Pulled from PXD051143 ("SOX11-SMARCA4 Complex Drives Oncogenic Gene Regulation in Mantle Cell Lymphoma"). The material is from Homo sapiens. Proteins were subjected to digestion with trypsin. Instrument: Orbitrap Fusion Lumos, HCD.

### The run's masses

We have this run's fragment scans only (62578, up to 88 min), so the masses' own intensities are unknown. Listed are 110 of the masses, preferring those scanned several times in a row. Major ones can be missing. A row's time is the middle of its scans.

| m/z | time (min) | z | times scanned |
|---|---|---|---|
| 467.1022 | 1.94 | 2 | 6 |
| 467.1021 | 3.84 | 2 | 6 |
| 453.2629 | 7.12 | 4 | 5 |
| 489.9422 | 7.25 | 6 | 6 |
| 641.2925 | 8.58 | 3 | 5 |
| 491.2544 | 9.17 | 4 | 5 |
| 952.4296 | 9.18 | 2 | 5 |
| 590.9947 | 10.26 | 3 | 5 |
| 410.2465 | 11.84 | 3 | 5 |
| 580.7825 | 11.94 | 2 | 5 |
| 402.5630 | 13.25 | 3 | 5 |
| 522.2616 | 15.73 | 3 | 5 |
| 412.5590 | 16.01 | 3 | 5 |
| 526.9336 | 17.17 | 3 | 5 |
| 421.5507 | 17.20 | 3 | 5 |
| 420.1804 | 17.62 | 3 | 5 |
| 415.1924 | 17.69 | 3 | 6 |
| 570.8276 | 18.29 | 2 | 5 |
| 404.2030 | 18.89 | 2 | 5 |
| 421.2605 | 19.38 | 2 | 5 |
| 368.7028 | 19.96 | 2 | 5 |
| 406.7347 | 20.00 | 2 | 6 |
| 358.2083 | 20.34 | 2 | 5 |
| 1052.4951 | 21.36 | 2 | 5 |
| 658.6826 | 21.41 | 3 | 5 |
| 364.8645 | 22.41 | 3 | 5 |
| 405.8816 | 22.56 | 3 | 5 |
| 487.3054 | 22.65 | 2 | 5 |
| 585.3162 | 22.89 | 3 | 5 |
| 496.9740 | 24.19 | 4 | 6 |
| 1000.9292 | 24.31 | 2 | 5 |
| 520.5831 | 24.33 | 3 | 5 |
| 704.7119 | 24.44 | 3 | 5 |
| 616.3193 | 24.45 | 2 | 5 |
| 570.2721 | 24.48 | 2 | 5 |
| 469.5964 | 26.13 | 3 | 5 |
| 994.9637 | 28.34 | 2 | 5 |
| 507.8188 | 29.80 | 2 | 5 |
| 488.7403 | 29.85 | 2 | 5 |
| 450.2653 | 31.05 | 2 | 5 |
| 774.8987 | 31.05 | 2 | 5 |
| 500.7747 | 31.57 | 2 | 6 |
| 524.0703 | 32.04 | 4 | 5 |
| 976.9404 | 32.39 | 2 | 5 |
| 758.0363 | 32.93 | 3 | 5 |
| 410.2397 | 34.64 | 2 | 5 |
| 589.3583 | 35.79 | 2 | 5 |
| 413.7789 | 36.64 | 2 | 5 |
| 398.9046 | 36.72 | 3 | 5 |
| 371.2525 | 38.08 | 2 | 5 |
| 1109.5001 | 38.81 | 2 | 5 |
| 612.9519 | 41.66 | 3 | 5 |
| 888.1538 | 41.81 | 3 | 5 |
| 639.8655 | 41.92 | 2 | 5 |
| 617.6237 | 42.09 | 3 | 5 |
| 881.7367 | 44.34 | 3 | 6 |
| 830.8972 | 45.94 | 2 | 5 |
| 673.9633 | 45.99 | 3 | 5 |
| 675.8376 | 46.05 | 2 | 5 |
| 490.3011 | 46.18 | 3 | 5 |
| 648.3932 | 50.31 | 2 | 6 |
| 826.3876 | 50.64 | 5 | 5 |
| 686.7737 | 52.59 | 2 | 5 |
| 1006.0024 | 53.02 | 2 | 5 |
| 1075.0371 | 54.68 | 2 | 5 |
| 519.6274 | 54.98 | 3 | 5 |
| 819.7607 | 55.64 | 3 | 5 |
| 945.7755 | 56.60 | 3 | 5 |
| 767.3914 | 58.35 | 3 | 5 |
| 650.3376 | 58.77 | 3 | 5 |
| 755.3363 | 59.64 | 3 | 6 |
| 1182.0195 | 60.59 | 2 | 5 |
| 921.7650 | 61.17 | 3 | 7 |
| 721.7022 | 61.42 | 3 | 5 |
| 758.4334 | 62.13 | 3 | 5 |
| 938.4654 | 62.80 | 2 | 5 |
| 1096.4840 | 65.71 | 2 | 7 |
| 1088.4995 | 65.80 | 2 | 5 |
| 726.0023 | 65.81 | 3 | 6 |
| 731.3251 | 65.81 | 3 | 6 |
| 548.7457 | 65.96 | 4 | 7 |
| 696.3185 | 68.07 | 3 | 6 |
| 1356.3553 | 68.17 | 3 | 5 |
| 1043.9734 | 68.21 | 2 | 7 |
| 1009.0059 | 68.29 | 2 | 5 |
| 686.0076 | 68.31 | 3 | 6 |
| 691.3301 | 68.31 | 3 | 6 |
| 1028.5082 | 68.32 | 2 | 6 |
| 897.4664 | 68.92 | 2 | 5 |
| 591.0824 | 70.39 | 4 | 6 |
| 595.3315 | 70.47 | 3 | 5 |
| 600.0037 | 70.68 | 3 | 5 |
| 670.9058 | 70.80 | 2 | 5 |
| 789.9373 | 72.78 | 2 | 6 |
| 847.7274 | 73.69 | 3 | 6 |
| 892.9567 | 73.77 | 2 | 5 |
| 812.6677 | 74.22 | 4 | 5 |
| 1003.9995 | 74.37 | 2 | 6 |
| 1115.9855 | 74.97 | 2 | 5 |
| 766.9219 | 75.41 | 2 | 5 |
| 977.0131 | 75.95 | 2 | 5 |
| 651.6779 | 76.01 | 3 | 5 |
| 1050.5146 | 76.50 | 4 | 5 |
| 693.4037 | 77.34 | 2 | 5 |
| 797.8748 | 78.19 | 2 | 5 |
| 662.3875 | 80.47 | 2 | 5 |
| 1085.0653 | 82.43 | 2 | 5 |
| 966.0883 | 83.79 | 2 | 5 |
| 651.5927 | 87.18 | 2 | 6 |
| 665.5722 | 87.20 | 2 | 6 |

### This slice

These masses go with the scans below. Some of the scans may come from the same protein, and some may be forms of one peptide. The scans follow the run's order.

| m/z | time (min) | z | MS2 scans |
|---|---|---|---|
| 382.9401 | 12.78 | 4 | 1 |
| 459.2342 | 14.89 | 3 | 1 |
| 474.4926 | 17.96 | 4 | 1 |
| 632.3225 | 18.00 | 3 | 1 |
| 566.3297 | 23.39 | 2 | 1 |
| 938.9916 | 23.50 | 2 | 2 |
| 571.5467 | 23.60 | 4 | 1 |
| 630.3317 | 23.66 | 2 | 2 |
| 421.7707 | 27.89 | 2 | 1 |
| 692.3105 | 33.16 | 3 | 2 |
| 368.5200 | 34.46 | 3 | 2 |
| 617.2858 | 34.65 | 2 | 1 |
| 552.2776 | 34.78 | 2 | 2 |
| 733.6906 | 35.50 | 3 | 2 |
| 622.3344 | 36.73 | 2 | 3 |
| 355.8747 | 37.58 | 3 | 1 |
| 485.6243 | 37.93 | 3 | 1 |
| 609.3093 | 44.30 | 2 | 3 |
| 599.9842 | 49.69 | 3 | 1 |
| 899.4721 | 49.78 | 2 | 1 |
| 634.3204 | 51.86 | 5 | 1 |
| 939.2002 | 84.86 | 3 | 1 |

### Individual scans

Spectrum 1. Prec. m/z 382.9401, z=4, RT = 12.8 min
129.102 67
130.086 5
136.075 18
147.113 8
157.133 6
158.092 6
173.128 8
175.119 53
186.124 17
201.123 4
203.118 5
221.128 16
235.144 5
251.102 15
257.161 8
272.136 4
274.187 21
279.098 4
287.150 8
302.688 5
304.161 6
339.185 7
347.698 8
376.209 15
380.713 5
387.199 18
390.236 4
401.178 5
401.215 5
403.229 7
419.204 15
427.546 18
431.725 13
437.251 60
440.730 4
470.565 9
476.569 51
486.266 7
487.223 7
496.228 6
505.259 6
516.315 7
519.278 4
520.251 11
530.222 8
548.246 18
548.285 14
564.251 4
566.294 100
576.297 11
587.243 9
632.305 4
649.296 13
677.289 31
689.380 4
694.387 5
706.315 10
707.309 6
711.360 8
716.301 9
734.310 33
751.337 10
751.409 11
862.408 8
Identified fragments: y1 +R at 175.119; y2 +V at 274.187; y3 +Y at 437.251; y4 +E at 566.294; y5 +K at 694.387; y5^2 at 347.698; y6 +G at 751.409; y6^2 at 376.209; y7^2 +E at 440.730; y10^3 +RDE at 427.546; y11^3 +F at 476.569; b3^2 +TFR at 203.118; b4 +D at 520.251; b5 +E at 649.296; y1-NH3 at 158.092; y2-NH3 at 257.161; y4-H2O at 548.285; y5-NH3^2 at 339.185; y7-H2O^2 at 431.725; y10-NH3^2 at 632.305; a2 at 221.128; GK internal at 186.124; RD internal at 272.136; RDE internal at 401.178; FRD internal at 419.204; RDEE internal at 530.222; FRDE internal at 548.246; imm. Y at 136.075
Peptide candidates:
1. TFRDEEGKEYVR 0.99
Source protein: Transcription initiation factor TFIID subunit 1 (TAF1, P21675) (or a close relative)

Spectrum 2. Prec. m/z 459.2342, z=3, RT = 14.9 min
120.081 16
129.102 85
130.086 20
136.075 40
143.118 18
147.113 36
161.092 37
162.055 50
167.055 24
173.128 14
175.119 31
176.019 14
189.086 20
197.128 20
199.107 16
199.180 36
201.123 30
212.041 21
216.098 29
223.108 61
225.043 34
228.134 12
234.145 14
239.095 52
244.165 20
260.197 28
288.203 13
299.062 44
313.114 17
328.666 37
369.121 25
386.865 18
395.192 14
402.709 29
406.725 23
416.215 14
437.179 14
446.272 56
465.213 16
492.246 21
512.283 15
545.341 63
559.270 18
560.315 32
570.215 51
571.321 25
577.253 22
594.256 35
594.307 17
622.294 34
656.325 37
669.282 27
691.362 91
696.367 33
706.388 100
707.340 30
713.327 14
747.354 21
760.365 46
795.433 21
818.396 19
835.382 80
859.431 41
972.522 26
Identified fragments: y1 +K at 147.113; y2 +L at 260.197; y4 +HD at 512.283; y6 +TM[+15.9949] at 760.365; y7 +V at 859.431; y8 +L at 972.522; y10^2 +SQ at 594.307; b2 +TS at 189.086; y1-H2O at 129.102; y1-NH3 at 130.086; y6-CH4SO at 696.367; y7-CH4SO at 795.433; a2 at 161.092
Peptide candidates:
1. TSSQLVTM[+15.9949]HDLK 0.90
Source protein: General transcription factor 3C polypeptide 5 (GTF3C5, Q9Y5Q8)

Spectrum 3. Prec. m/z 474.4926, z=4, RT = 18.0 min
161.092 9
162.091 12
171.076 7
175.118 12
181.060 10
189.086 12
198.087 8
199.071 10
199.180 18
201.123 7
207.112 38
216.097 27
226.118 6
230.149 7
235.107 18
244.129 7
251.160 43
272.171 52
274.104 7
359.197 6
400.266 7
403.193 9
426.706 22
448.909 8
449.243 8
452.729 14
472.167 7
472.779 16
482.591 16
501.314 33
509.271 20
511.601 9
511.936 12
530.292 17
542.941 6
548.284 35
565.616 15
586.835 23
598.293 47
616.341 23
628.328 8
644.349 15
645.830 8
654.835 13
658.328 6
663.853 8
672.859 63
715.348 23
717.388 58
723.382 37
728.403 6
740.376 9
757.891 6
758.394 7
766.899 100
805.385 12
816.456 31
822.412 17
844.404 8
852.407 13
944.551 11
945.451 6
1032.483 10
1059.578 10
Identified fragments: y1 +R at 175.118; y2 +P at 272.171; y3 +K at 400.266; y4 +T at 501.314; y4^2 at 251.160; y5 +D at 616.341; y6 +T at 717.388; y6^2 at 359.197; y7 +V at 816.456; y8 +K at 944.551; y8^2 at 472.779; y9 +D at 1059.578; y9^2 at 530.292; y10^2 +I at 586.835; y11^2 +D at 644.349; y12^2 +G at 672.859; y12^3 at 448.909; y13^2 +T at 723.382; y13^3 at 482.591; y14^2 +S at 766.899; y14^3 at 511.601; b2 +FS at 235.107; y12-H2O^2 at 663.853; y14-H2O^2 at 757.891; y15-NH3^2 at 822.412; b16-NH3^2 at 852.407; a2 at 207.112; ST-CO internal at 161.092; ST-H2O internal at 171.076; ST internal at 189.086; SQ-H2O internal at 198.087; VT internal at 201.123; SQ internal at 216.097; TK internal at 230.149; DK internal at 244.129; TGD internal at 274.104; y12^3 13C at 449.243; y14^3 13C at 511.936; y14-H2O^2 13C at 758.394
Peptide candidates:
1. FSQSTGDIDKVTDTKPR 0.99
Source protein: Transcription initiation factor TFIID subunit 1 (TAF1, P21675)

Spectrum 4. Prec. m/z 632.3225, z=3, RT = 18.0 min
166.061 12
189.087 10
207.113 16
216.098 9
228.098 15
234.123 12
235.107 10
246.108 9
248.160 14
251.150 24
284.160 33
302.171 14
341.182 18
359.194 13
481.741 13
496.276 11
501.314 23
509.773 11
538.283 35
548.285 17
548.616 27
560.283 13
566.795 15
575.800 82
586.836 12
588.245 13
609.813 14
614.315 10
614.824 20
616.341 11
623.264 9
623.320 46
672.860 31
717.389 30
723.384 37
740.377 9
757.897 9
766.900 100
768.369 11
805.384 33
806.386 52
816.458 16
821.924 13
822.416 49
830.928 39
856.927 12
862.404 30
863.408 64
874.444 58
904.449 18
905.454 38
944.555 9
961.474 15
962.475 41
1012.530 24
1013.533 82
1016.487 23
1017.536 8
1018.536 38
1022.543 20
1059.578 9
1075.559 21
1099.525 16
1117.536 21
The same neutral mass as scan 3, in a different charge state and at about the same time. The peaks in common include scan 3's y6, y7, y8, y9, y10^2, y12^2, y13^2 and y14^2.
Identified fragments: y4 at 501.314; y5 +D at 616.341; y6 +T at 717.389; y7 +V at 816.458; y8 +K at 944.555; y9 +D at 1059.578; y10^2 +I at 586.836; y12^2 +GD at 672.860; y13^2 +T at 723.384; y14^2 +S at 766.900; y15^2 +Q at 830.928; y16^2 +S at 874.444; b2 +FS at 235.107; y14-H2O^2 at 757.897; y15-H2O^2 at 821.924; y15-NH3^2 at 822.416; a2 at 207.113; STG-H2O internal at 228.098; STG internal at 246.108
Peptide candidates:
1. FSQSTGDIDKVTDTKPR 0.99
Source protein: Transcription initiation factor TFIID subunit 1 (TAF1, P21675)

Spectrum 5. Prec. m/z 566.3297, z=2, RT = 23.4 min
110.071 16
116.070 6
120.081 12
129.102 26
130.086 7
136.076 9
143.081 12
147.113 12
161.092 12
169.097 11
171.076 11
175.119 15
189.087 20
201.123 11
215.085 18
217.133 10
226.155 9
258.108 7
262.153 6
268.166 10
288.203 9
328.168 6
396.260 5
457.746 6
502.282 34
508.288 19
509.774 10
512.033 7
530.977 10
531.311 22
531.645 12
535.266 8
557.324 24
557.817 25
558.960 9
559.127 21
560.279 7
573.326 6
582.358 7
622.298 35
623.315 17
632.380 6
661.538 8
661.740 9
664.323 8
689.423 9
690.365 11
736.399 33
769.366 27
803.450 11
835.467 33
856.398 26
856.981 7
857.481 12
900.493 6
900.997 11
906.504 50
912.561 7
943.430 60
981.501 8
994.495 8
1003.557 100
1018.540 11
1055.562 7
Identified fragments: y1 +R at 175.119; y4 +AYV at 508.288; y5 +D at 623.315; y6 +I at 736.399; y7 +V at 835.467; y8 +A at 906.504; y9 +P at 1003.557; y9^2 at 502.282; b2 +KP at 226.155; b4 +AV at 396.260; parent-H2O^2 at 557.324; parent-NH3^2 at 557.817; PAV internal at 268.166; imm. Y at 136.076
Peptide candidates:
1. KPAVIDAYVR 0.99
Source protein: Transcription initiation factor TFIID subunit 1 (TAF1, P21675) (or a close relative)
Likely interfering peptide: STSSFSC[+57.0215]LSR, charge 2, m/z 566.26; its peaks: b2 at 189.087; y2 at 262.153; y4 at 535.266; y5 at 622.298; y6 at 769.366; y7 at 856.398; y8 at 943.430

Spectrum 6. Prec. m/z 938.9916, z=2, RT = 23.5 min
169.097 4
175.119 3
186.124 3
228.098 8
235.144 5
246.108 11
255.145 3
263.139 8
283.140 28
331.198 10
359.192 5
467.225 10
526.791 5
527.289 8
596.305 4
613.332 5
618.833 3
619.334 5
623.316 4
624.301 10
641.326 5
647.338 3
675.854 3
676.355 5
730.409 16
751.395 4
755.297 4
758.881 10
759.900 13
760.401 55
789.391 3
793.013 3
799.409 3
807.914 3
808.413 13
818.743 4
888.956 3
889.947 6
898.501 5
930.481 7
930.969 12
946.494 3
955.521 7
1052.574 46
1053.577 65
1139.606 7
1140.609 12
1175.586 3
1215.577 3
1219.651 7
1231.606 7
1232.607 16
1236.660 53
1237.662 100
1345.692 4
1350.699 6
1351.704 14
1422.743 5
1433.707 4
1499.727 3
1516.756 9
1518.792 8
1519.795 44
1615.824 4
Identified fragments: y7 at 730.409; y9 +PA at 898.501; y10 +G at 955.521; y11 +P at 1052.574; y11^2 at 526.791; y12 +S at 1139.606; y13 +P at 1236.660; y13^2 at 618.833; y14 +N at 1350.699; y14^2 at 675.854; y16 +PA at 1518.792; y16^2 at 759.900; b3 +TSG at 246.108; b4 +L at 359.192; b7 +PAN at 641.326; b3-H2O at 228.098; b7-H2O at 623.316; b7-NH3 at 624.301; a4 at 331.198; a7 at 613.332; parent-NH3^2 at 930.481; PAN internal at 283.140; PANPS internal at 467.225; y14^2 13C at 676.355
Peptide candidates:
1. TSGLPANPSPGPAPQATSVK 0.90
Source protein: KAT8 regulatory NSL complex subunit 3 (KANSL3, Q9P2N6)

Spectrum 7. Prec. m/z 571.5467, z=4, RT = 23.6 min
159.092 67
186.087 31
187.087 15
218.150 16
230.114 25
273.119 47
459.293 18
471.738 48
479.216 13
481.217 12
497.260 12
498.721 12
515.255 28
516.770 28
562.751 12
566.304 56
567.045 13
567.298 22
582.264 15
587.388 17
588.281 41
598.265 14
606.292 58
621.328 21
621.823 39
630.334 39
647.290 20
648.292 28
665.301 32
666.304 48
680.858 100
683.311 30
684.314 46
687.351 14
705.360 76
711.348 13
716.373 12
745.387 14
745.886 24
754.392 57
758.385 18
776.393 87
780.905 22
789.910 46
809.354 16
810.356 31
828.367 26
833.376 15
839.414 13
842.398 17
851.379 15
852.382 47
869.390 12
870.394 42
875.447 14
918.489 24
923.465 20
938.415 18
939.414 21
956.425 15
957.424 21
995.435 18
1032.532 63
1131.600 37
Identified fragments: y2 +AK at 218.150; y5 +GAL at 459.293; y6 +K at 587.388; y9 +SED at 918.489; y10 +N at 1032.532; y10^2 at 516.770; y11 +V at 1131.600; y11^2 at 566.304; y12^2 +Q at 630.334; y13^2 +T at 680.858; y14^2 +F at 754.392; y15^2 +A at 789.910; b5 at 606.292; b6 +V at 705.360; b7 +A at 776.393; b8 +F at 923.465; y12-H2O^2 at 621.328; y12-NH3^2 at 621.823; y14-H2O^2 at 745.387; y15-H2O^2 at 780.905; b5-H2O at 588.281; b6-H2O at 687.351; b7-H2O at 758.385; parent-H2O^4 at 567.045; TQ internal at 230.114; parent-H2O^4 13C at 567.298; y14-H2O^2 13C at 745.886
Peptide candidates:
1. K[+14.0157]TC[+57.0215]TTVAFTQVNSEDKGALAK 0.85
Source protein: Large ribosomal subunit protein eL8 (RPL7A, P62424)

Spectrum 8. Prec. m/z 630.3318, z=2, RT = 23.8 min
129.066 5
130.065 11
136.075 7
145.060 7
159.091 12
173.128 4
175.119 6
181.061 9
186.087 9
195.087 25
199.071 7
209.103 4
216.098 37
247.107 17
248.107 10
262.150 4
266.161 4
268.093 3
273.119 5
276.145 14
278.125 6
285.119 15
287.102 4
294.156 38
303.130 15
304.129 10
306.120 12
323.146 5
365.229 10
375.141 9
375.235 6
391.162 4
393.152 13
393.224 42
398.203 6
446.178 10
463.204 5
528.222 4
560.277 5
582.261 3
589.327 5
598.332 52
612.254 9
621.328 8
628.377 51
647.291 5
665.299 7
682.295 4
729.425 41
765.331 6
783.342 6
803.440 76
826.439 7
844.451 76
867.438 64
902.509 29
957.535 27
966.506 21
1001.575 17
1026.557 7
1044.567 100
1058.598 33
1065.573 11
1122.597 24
Identified fragments: y1 +R at 175.119; y2 +S at 262.150; y3 +I at 375.235; y6 +PGV at 628.377; y7 +T at 729.425; y8 +D at 844.451; y9 +I at 957.535; y10 +S at 1044.567; b2 +SQ at 216.098; b3 +S at 303.130; y8-H2O at 826.439; y10-H2O at 1026.557; b2-NH3 at 199.071; b3-H2O at 285.119; b4-H2O at 398.203; parent-H2O^2 at 621.328
Peptide candidates:
1. SQSIDTPGVISR 0.90

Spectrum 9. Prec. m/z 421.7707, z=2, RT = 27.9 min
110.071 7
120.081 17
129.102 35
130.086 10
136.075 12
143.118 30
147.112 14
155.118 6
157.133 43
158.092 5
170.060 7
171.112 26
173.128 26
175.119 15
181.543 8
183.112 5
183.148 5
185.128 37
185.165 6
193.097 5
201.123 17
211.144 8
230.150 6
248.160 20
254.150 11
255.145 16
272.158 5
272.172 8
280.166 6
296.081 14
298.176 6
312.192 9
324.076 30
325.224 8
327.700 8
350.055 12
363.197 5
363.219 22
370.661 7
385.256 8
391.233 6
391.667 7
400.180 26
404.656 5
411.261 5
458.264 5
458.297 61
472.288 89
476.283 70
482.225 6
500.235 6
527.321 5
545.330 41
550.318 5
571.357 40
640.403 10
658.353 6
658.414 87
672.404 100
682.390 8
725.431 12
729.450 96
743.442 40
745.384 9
Identified fragments: y1 +K at 147.112; y2 +T at 248.160; y4 +PI at 458.297; y5 +S at 545.330; y6 +L at 658.414; y7 +A at 729.450; b2 +IA at 185.128; y1-H2O at 129.102; y1-NH3 at 130.086; y2-H2O at 230.150; y5-H2O at 527.321; y6-H2O at 640.403; a2 at 157.133; LSP-H2O internal at 280.166; LSP internal at 298.176; PIT internal at 312.192; LSPI internal at 411.261
Peptide candidates:
1. IALSPITK 0.99
Source protein: Nuclear pore complex protein Nup133 (NUP133, Q8WUM0)
Likely interfering peptide: VATVSLPR, charge 2, m/z 421.76; its peaks: b2 at 171.112; y1 at 175.119; b3 at 272.158; y2 at 272.172; y3 at 385.256; b5 at 458.264; y4 at 472.288; y5 at 571.357; y6 at 672.404; y7 at 743.442

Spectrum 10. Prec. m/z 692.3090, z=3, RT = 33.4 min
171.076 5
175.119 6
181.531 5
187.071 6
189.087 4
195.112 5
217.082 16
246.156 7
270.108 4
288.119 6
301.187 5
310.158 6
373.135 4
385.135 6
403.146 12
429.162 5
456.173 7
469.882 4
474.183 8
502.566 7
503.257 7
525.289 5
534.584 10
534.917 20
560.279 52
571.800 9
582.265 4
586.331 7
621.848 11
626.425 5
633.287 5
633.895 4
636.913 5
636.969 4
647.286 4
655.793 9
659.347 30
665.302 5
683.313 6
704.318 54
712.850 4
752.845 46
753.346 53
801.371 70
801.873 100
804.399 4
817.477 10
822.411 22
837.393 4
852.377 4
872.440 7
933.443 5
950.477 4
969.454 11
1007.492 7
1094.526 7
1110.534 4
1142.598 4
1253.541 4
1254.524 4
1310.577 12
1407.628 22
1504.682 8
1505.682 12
Identified fragments: y1 +R at 175.119; y4 +HVN at 525.289; y7 +WEE at 969.454; y10 +PED at 1310.577; y10^2 at 655.793; y11 +P at 1407.628; y11^2 at 704.318; y12 +P at 1504.682; y12^2 at 752.845; y13^2 +P at 801.371; b2 +TD at 217.082; b3 +A at 288.119; b4 +D at 403.146; b5 +A at 474.183; b3-H2O at 270.108; b4-H2O at 385.135; b5-H2O at 456.173; a2 at 189.087; DADA internal at 373.135; PPPPED internal at 633.287; y12^2 13C at 753.346; y13^2 13C at 801.873; y12 13C at 1505.682
Peptide candidates:
1. TDADAPPPPEDWEEHVNR 0.99
Source protein: KAT8 regulatory NSL complex subunit 3 (KANSL3, Q9P2N6)

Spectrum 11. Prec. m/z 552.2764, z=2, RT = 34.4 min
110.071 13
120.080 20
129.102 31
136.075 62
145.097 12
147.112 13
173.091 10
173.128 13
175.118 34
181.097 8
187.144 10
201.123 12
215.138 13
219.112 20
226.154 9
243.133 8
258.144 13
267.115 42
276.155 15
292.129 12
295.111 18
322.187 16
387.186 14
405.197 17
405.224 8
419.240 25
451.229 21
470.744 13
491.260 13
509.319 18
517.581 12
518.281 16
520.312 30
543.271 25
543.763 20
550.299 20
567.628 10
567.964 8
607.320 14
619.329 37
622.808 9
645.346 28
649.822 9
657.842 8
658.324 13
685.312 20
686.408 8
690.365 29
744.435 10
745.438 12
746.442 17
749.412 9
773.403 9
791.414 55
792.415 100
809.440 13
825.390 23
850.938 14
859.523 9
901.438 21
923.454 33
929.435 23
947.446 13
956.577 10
Identified fragments: y1 +R at 175.118; y2 +F at 322.187; y3 +P at 419.240; y6 +FSR at 809.440; y6^2 at 405.224; y7^2 +M at 470.744; b2 +YM at 295.111; b5 +FSR at 685.312; b7 +PF at 929.435; y5-NH3 at 645.346; y6-NH3 at 792.415; y7-NH3 at 923.454; a2 at 267.115; a7 at 901.438; parent-H2O^2 at 543.271; parent-NH3^2 at 543.763; imm. F at 120.080; imm. Y at 136.075
Peptide candidates:
1. YMFSRPFR 0.99
Source protein: Large ribosomal subunit protein eL21 (RPL21, P46778)

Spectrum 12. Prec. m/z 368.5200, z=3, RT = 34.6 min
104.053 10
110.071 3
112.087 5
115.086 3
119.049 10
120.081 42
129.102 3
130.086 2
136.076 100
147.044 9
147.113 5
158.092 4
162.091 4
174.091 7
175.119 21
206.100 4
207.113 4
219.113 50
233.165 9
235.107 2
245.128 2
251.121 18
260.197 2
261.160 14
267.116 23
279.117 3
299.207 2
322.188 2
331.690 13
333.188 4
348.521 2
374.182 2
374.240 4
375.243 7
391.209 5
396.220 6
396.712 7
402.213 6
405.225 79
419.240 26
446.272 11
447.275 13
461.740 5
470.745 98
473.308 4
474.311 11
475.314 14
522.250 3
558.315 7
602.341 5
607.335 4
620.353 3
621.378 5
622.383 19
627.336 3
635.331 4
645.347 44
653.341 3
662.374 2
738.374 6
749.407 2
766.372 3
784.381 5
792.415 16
The same neutral mass as scan 11, in a different charge state and at about the same time. Shared peaks include that scan's y1, y2, y3, y6^2 and y7^2.
Identified fragments: y1 +R at 175.119; y2 +F at 322.188; y3 +P at 419.240; y5 +SR at 662.374; y5^2 at 331.690; y6^2 +F at 405.225; y7^2 +M at 470.745; y1-NH3 at 158.092; y3-NH3 at 402.213; y4-NH3 at 558.315; y5-NH3 at 645.347; y6-NH3 at 792.415; y6-H2O^2 at 396.220; y6-NH3^2 at 396.712; y7-H2O^2 at 461.740; a2 at 267.116; FS-CO internal at 207.113; FS internal at 235.107; PF internal at 245.128; MF-CO internal at 251.121; MF internal at 279.117; FSR internal at 391.209; MFSR internal at 522.250; imm. M at 104.053; imm. R-NH3 at 112.087; imm. F at 120.081; imm. Y at 136.076
Peptide candidates:
1. YMFSRPFR 0.99
Source protein: Large ribosomal subunit protein eL21 (RPL21, P46778)

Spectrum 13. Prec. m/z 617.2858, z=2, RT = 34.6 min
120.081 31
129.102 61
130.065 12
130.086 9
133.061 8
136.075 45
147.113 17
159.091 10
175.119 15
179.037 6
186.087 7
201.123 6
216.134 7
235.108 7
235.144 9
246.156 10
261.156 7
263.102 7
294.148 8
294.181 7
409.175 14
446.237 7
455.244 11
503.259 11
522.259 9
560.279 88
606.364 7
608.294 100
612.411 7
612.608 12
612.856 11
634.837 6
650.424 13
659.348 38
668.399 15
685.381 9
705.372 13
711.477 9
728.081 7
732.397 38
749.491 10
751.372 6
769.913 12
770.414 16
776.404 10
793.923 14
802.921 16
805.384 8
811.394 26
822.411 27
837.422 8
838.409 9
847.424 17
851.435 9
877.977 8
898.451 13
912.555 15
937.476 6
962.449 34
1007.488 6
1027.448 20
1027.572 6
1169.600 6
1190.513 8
Identified fragments: y1 +K at 147.113; y2 +M[+15.9949] at 294.148; y3 +D at 409.175; y4 +L at 522.259; y6 +PL at 732.397; y7 +D at 847.424; y8 +D at 962.449; y1-H2O at 129.102; y1-NH3 at 130.086; y6-CH4SO at 668.399; y8-CH4SO at 898.451
Peptide candidates:
1. GDVDDPLLDM[+15.9949]K 0.99
Source protein: KAT8 regulatory NSL complex subunit 3 (KANSL3, Q9P2N6)

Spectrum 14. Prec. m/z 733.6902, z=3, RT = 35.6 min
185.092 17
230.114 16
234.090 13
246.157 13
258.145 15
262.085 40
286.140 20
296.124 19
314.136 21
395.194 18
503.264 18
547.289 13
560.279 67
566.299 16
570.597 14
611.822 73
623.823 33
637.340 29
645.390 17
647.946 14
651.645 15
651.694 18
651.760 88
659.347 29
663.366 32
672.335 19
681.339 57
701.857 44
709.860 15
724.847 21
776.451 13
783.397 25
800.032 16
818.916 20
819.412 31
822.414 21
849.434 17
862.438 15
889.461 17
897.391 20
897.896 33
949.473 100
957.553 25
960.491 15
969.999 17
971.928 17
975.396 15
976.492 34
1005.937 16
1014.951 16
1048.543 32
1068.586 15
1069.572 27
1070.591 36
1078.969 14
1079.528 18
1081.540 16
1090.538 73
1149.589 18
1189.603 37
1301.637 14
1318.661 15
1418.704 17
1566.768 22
Identified fragments: y6 at 645.390; y8 +ED at 889.461; y9 +S at 976.492; y10 +N at 1090.538; y11 +V at 1189.603; y13 +TQ at 1418.704; y13^2 at 709.860; y14^2 +F at 783.397; y15^2 +A at 818.916; b2 +TC[+57.0215] at 262.085; y18-H2O^2 at 960.491; a2 at 234.090; y15^2 13C at 819.412
Peptide candidates:
1. TC[+57.0215]TTVAFTQVNSEDK[+58.0055]GALAK 0.45
2. TC[+57.0215]TTVAFTQVNSEDKGALAK[+58.0055] 0.25
The site of the modification is ambiguous.
Source protein: Large ribosomal subunit protein eL8 (RPL7A, P62424), if the peptide is right

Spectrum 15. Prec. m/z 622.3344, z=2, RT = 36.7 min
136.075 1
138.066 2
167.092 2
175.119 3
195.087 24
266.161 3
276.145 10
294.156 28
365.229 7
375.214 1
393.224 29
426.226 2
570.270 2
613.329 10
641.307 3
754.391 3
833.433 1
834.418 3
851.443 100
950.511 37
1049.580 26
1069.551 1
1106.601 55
Identified fragments: y1 +R at 175.119; y4 +TYM at 570.270; y5 +A at 641.307; y6 +L at 754.391; y7 +P at 851.443; y7^2 at 426.226; y8 +V at 950.511; y9 +V at 1049.580; y10 +G at 1106.601; b2 +HG at 195.087; b3 +V at 294.156; b4 +V at 393.224; b10 at 1069.551; y7-H2O at 833.433; y7-NH3 at 834.418; b3-H2O at 276.145; b4-H2O at 375.214; a2 at 167.092; a3 at 266.161; a4 at 365.229; parent-H2O^2 at 613.329; imm. Y at 136.075
Peptide candidates:
1. HGVVPLATYMR 0.99
Source protein: Large ribosomal subunit protein eL21 (RPL21, P46778)

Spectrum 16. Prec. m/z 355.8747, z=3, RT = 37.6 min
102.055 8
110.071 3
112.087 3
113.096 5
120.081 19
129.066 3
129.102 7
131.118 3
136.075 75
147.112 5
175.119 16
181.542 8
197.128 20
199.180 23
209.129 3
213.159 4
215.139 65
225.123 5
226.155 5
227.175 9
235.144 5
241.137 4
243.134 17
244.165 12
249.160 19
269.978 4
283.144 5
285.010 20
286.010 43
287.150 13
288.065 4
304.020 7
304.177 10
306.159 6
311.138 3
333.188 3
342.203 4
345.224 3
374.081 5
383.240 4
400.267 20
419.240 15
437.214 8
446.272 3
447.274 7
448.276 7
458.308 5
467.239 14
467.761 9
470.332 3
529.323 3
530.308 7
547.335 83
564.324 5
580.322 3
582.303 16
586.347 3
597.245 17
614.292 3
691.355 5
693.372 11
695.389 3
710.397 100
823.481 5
Identified fragments: y1 +K at 147.112; y2 +P at 244.165; y3 +R at 400.267; y4 +F at 547.335; y5 +Y at 710.397; y6 +L at 823.481; b2 +LE at 243.134; y1-H2O at 129.102; y2-H2O at 226.155; y3-NH3 at 383.240; y4-H2O at 529.323; y4-NH3 at 530.308; y5-NH3 at 693.372; y7-H2O^2 at 467.761; b2-H2O at 225.123; a2 at 215.139; YF-CO internal at 283.144; FR internal at 304.177; YF internal at 311.138; YFR internal at 467.239; LYFR internal at 580.322; imm. E at 102.055; imm. R-NH3 at 112.087; imm. F at 120.081; imm. Y at 136.075
Peptide candidates:
1. LELYFRPK 0.99
Source protein: General transcription factor 3C polypeptide 5 (GTF3C5, Q9Y5Q8)

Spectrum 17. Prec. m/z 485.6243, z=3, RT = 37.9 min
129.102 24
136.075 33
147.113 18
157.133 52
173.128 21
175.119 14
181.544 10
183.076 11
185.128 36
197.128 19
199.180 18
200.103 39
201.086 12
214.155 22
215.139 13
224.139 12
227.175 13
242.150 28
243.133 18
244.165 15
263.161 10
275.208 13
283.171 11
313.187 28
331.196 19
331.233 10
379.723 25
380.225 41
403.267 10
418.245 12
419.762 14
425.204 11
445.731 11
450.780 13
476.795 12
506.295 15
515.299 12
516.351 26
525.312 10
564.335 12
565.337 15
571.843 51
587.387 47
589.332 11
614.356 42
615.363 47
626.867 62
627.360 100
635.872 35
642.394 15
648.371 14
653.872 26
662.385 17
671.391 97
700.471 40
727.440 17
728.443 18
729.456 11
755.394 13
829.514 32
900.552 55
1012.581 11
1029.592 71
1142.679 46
Identified fragments: y1 +K at 147.113; y2 +K at 275.208; y3 +Q at 403.267; y4 +L at 516.351; y5 +A at 587.387; y6 +L at 700.471; y7 +E at 829.514; y8 +A at 900.552; y8^2 at 450.780; y9 +E at 1029.592; y9^2 at 515.299; y10 +L at 1142.679; y10^2 at 571.843; y11^2 +Q at 635.872; y12^2 +A at 671.391; b2 +IA at 185.128; b3 +Q at 313.187; b7 at 755.394; y1-H2O at 129.102; y9-H2O^2 at 506.295; y11-H2O^2 at 626.867; y11-NH3^2 at 627.360; y12-H2O^2 at 662.385; a2 at 157.133; EA-H2O internal at 183.076; AQ internal at 200.103; EA internal at 201.086; QL-CO internal at 214.155; LE-CO internal at 215.139; QL internal at 242.150; LE internal at 243.133
Peptide candidates:
1. IAQLEAELALQKK 0.99
Source protein: Pre-mRNA-splicing regulator WTAP (WTAP, Q15007)

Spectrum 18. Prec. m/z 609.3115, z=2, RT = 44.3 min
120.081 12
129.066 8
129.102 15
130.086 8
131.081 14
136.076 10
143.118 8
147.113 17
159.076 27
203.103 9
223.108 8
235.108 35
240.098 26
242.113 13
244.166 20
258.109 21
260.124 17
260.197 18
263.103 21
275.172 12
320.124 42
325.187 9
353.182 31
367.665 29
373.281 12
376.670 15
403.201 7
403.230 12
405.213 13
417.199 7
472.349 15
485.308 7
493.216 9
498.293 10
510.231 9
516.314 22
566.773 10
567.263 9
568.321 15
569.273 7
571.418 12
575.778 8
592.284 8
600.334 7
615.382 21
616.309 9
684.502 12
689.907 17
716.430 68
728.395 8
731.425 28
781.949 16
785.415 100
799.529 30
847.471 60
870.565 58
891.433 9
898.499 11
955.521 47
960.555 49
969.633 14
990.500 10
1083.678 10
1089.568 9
Identified fragments: y1 +K at 147.113; y2 +P at 244.166; y4 +IQ at 485.308; y5 +D at 600.334; y6 +Q at 728.395; y7 +G at 785.415; y8 +I at 898.499; y9 +G at 955.521; b2 +N[+0.9840]F at 263.103; b3 +G at 320.124; y1-H2O at 129.102; y1-NH3 at 130.086; a2 at 235.108; imm. F at 120.081
Peptide candidates:
1. N[+0.9840]FGIGQDIQPK 0.98
Source protein: Large ribosomal subunit protein eL8 (RPL7A, P62424)

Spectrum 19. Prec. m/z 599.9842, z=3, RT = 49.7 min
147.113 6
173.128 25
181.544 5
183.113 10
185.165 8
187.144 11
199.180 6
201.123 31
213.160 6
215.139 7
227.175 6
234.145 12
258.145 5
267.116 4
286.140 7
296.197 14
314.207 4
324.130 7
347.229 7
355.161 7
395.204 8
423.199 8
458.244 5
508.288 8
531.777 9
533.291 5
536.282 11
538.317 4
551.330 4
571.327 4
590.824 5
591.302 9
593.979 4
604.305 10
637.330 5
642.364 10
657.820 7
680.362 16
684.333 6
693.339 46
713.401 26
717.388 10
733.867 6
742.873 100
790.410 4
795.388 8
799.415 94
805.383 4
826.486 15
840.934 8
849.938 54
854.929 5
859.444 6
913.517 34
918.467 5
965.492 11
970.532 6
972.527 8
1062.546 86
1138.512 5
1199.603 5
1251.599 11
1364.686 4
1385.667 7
Identified fragments: y1 +K at 147.113; y2 +S at 234.145; y3 +L at 347.229; y5 +GE at 533.291; y6 +F at 680.362; y7 +D at 795.388; y9 +GI at 965.492; y10 +P at 1062.546; y10^2 at 531.777; y11 +H at 1199.603; y12^2 +D at 657.820; y13 +A at 1385.667; y13^2 at 693.339; y14^2 +V at 742.873; y15^2 +I at 799.415; y16^2 +T at 849.938; b2 +VT at 201.123; b3 +I at 314.207; y5-H2O^2 at 258.145; y11-H2O^2 at 591.302; y13-H2O^2 at 684.333; y14-H2O^2 at 733.867; y15-H2O^2 at 790.410; y16-H2O^2 at 840.934; b2-H2O at 183.113; b3-H2O at 296.197; a2 at 173.128; parent-H2O^3 at 593.979; IV-CO internal at 185.165; TI-CO internal at 187.144; IV internal at 213.160; TI internal at 215.139; VAD internal at 286.140; ADH internal at 324.130; VADH internal at 423.199
Peptide candidates:
1. VTIVADHPGIDFGELSK 0.99
Source protein: HMG domain-containing protein 4 (HMGXB4, Q9UGU5)

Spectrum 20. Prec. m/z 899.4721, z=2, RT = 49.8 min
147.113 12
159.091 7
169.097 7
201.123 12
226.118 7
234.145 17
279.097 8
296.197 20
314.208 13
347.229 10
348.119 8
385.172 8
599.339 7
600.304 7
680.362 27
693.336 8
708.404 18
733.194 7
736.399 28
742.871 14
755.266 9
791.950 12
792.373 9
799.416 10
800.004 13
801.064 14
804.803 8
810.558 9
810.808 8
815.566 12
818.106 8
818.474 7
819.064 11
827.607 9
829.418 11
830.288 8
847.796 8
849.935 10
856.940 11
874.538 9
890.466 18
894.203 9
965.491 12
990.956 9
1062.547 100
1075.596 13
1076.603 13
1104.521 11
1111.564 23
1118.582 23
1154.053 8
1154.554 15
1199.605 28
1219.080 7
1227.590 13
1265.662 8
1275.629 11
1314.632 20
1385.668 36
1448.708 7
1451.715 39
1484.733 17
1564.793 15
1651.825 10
Same neutral mass as scan 19, at another charge and at about the same time. Recurring here: that scan's y9, y10, y11, y13, y13^2, y14^2, y15^2 and y16^2.
Identified fragments: y1 +K at 147.113; y2 +S at 234.145; y3 +L at 347.229; y6 +FGE at 680.362; y9 +GID at 965.491; y10 +P at 1062.547; y11 +H at 1199.605; y11^2 at 600.304; y12 +D at 1314.632; y13 +A at 1385.668; y13^2 at 693.336; y14 +V at 1484.733; y14^2 at 742.871; y15^2 +I at 799.416; y16^2 +T at 849.935; b2 +VT at 201.123; b3 +I at 314.208; b6 +VAD at 599.339; b7 +H at 736.399; b9 +PG at 890.466; b11 +ID at 1118.582; b12 +F at 1265.662; b14 +GE at 1451.715; b15 +L at 1564.793; b16 +S at 1651.825; b3-H2O at 296.197; a7 at 708.404
Peptide candidates:
1. VTIVADHPGIDFGELSK 0.99
Source protein: HMG domain-containing protein 4 (HMGXB4, Q9UGU5)

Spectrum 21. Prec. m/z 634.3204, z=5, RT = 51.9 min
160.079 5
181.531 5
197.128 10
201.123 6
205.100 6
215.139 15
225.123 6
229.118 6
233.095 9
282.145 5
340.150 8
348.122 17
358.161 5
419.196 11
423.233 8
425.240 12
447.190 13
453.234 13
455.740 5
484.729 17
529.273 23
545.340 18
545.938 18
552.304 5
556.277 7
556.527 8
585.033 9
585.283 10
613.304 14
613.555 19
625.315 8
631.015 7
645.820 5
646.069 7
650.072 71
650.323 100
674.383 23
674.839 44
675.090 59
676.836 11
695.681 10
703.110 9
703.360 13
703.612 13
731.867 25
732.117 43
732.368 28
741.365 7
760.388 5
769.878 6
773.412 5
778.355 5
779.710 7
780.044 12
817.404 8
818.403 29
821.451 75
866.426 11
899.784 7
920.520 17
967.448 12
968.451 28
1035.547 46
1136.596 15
Identified fragments: y8^2 at 423.233; y10^2 +PD at 529.273; y13^2 +SAH at 676.836; y14^2 +W at 769.878; y15^2 +P at 818.403; y15^3 at 545.938; y19^3 at 695.681; y20^3 +H at 741.365; y21^3 +D at 779.710; y22^3 +L at 817.404; y23^3 +F at 866.426; b3 +ELD at 358.161; b2-H2O at 225.123; b3-H2O at 340.150; b4-H2O at 453.234; b5-H2O at 552.304; a2 at 215.139; y21^3 13C at 780.044
Peptide candidates:
1. ELDLVFLDHSYAKPWSAHPDASSARPTR picked at isotope +1 0.90
Source protein: KAT8 regulatory NSL complex subunit 3 (KANSL3, Q9P2N6)

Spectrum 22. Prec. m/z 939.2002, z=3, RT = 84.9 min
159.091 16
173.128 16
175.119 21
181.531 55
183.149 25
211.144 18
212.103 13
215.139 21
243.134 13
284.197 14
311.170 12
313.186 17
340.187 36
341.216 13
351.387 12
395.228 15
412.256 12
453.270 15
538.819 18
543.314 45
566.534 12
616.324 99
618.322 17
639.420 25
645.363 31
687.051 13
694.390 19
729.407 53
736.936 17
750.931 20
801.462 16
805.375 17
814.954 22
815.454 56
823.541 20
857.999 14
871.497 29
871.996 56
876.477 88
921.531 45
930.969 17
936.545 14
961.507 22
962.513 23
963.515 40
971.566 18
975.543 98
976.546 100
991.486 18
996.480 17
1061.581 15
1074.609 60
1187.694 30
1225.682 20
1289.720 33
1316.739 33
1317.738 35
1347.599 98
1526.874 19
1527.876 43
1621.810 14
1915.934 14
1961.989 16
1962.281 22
Identified fragments: y1 +R at 175.119; y5 at 616.324; y6 +L at 729.407; y7 +F at 876.477; y8 +V at 975.543; y9 +V at 1074.609; y10 +L at 1187.694; y11 +E at 1316.739; y13 +PI at 1526.874; b6 at 639.420; b8 +IA at 823.541; b12 at 1289.720; b12^2 at 645.363; b15^2 +PIE at 814.954; b16^2 +L at 871.497; b3-NH3 at 311.170; VIA internal at 284.197; AQL internal at 313.186; PIE internal at 340.187; QLV internal at 341.216; AQLV internal at 412.256; PIEL internal at 453.270; b16^2 13C at 871.996; y8 13C at 976.546; y11 13C at 1317.738
Peptide candidates:
1. KAQLVVIAHDVDPIELVVFLPALC[+57.0215]R 0.90
Source protein: Large ribosomal subunit protein eL8 (RPL7A, P62424)

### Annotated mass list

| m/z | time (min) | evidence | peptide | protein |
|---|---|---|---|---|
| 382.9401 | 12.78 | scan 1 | TFRDEEGKEYVR | TAF1 (or a close relative) |
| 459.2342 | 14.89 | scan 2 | TSSQLVTM[+15.9949]HDLK | GTF3C5 |
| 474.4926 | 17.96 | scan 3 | FSQSTGDIDKVTDTKPR | TAF1 |
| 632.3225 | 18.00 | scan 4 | FSQSTGDIDKVTDTKPR | TAF1 |
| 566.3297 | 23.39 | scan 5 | KPAVIDAYVR | TAF1 (or a close relative) |
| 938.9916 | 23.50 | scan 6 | TSGLPANPSPGPAPQATSVK | KANSL3 |
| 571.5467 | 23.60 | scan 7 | K[+14.0157]TC[+57.0215]TTVAFTQVNSEDKGALAK | RPL7A |
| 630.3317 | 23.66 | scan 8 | SQSIDTPGVISR | - |
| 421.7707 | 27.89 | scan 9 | IALSPITK | NUP133 |
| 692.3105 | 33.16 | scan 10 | TDADAPPPPEDWEEHVNR | KANSL3 |
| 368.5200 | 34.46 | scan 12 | YMFSRPFR | RPL21 |
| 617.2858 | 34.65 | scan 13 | GDVDDPLLDM[+15.9949]K | KANSL3 |
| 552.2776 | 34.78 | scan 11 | YMFSRPFR | RPL21 |
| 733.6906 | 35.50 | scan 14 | TC[+57.0215]TTVAFTQVNSEDK[+58.0055]GALAK (only a guess) | RPL7A, if the peptide is right |
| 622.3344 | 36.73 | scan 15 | HGVVPLATYMR | RPL21 |
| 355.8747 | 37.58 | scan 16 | LELYFRPK | GTF3C5 |
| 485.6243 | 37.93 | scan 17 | IAQLEAELALQKK | WTAP |
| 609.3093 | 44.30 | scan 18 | N[+0.9840]FGIGQDIQPK | RPL7A |
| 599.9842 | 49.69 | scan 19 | VTIVADHPGIDFGELSK | HMGXB4 |
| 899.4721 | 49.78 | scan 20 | VTIVADHPGIDFGELSK | HMGXB4 |
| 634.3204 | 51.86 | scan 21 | ELDLVFLDHSYAKPWSAHPDASSARPTR picked at isotope +1 | KANSL3 |
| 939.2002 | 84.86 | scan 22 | KAQLVVIAHDVDPIELVVFLPALC[+57.0215]R | RPL7A |

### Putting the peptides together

- Scans 1, 3, 4 and 5: 3 peptides of Transcription initiation factor TFIID subunit 1 (TAF1, P21675). These scans cover residues 342-358, 1191-1202 and 1208-1217 of its 1893 residues. 2 of the peptides could also come from a close relative.
- Scans 2 and 16: 2 peptides of General transcription factor 3C polypeptide 5 (GTF3C5, Q9Y5Q8). These scans cover residues 60-67 and 356-367 of its 519 residues.
- Scans 6, 10, 13 and 21: 4 peptides of KAT8 regulatory NSL complex subunit 3 (KANSL3, Q9P2N6). These scans cover residues 31-58, 112-129, 387-397 and 765-784 of its 904 residues.
- Scans 7, 18 and 22: 3 peptides of Large ribosomal subunit protein eL8 (RPL7A, P62424). These scans cover residues 38-48, 151-175 and 197-217 of its 266 residues. Scan 14 may belong here too.
- Scans 11, 12 and 15: 2 peptides of Large ribosomal subunit protein eL21 (RPL21, P46778). These scans cover residues 13-20 and 22-32 of its 160 residues.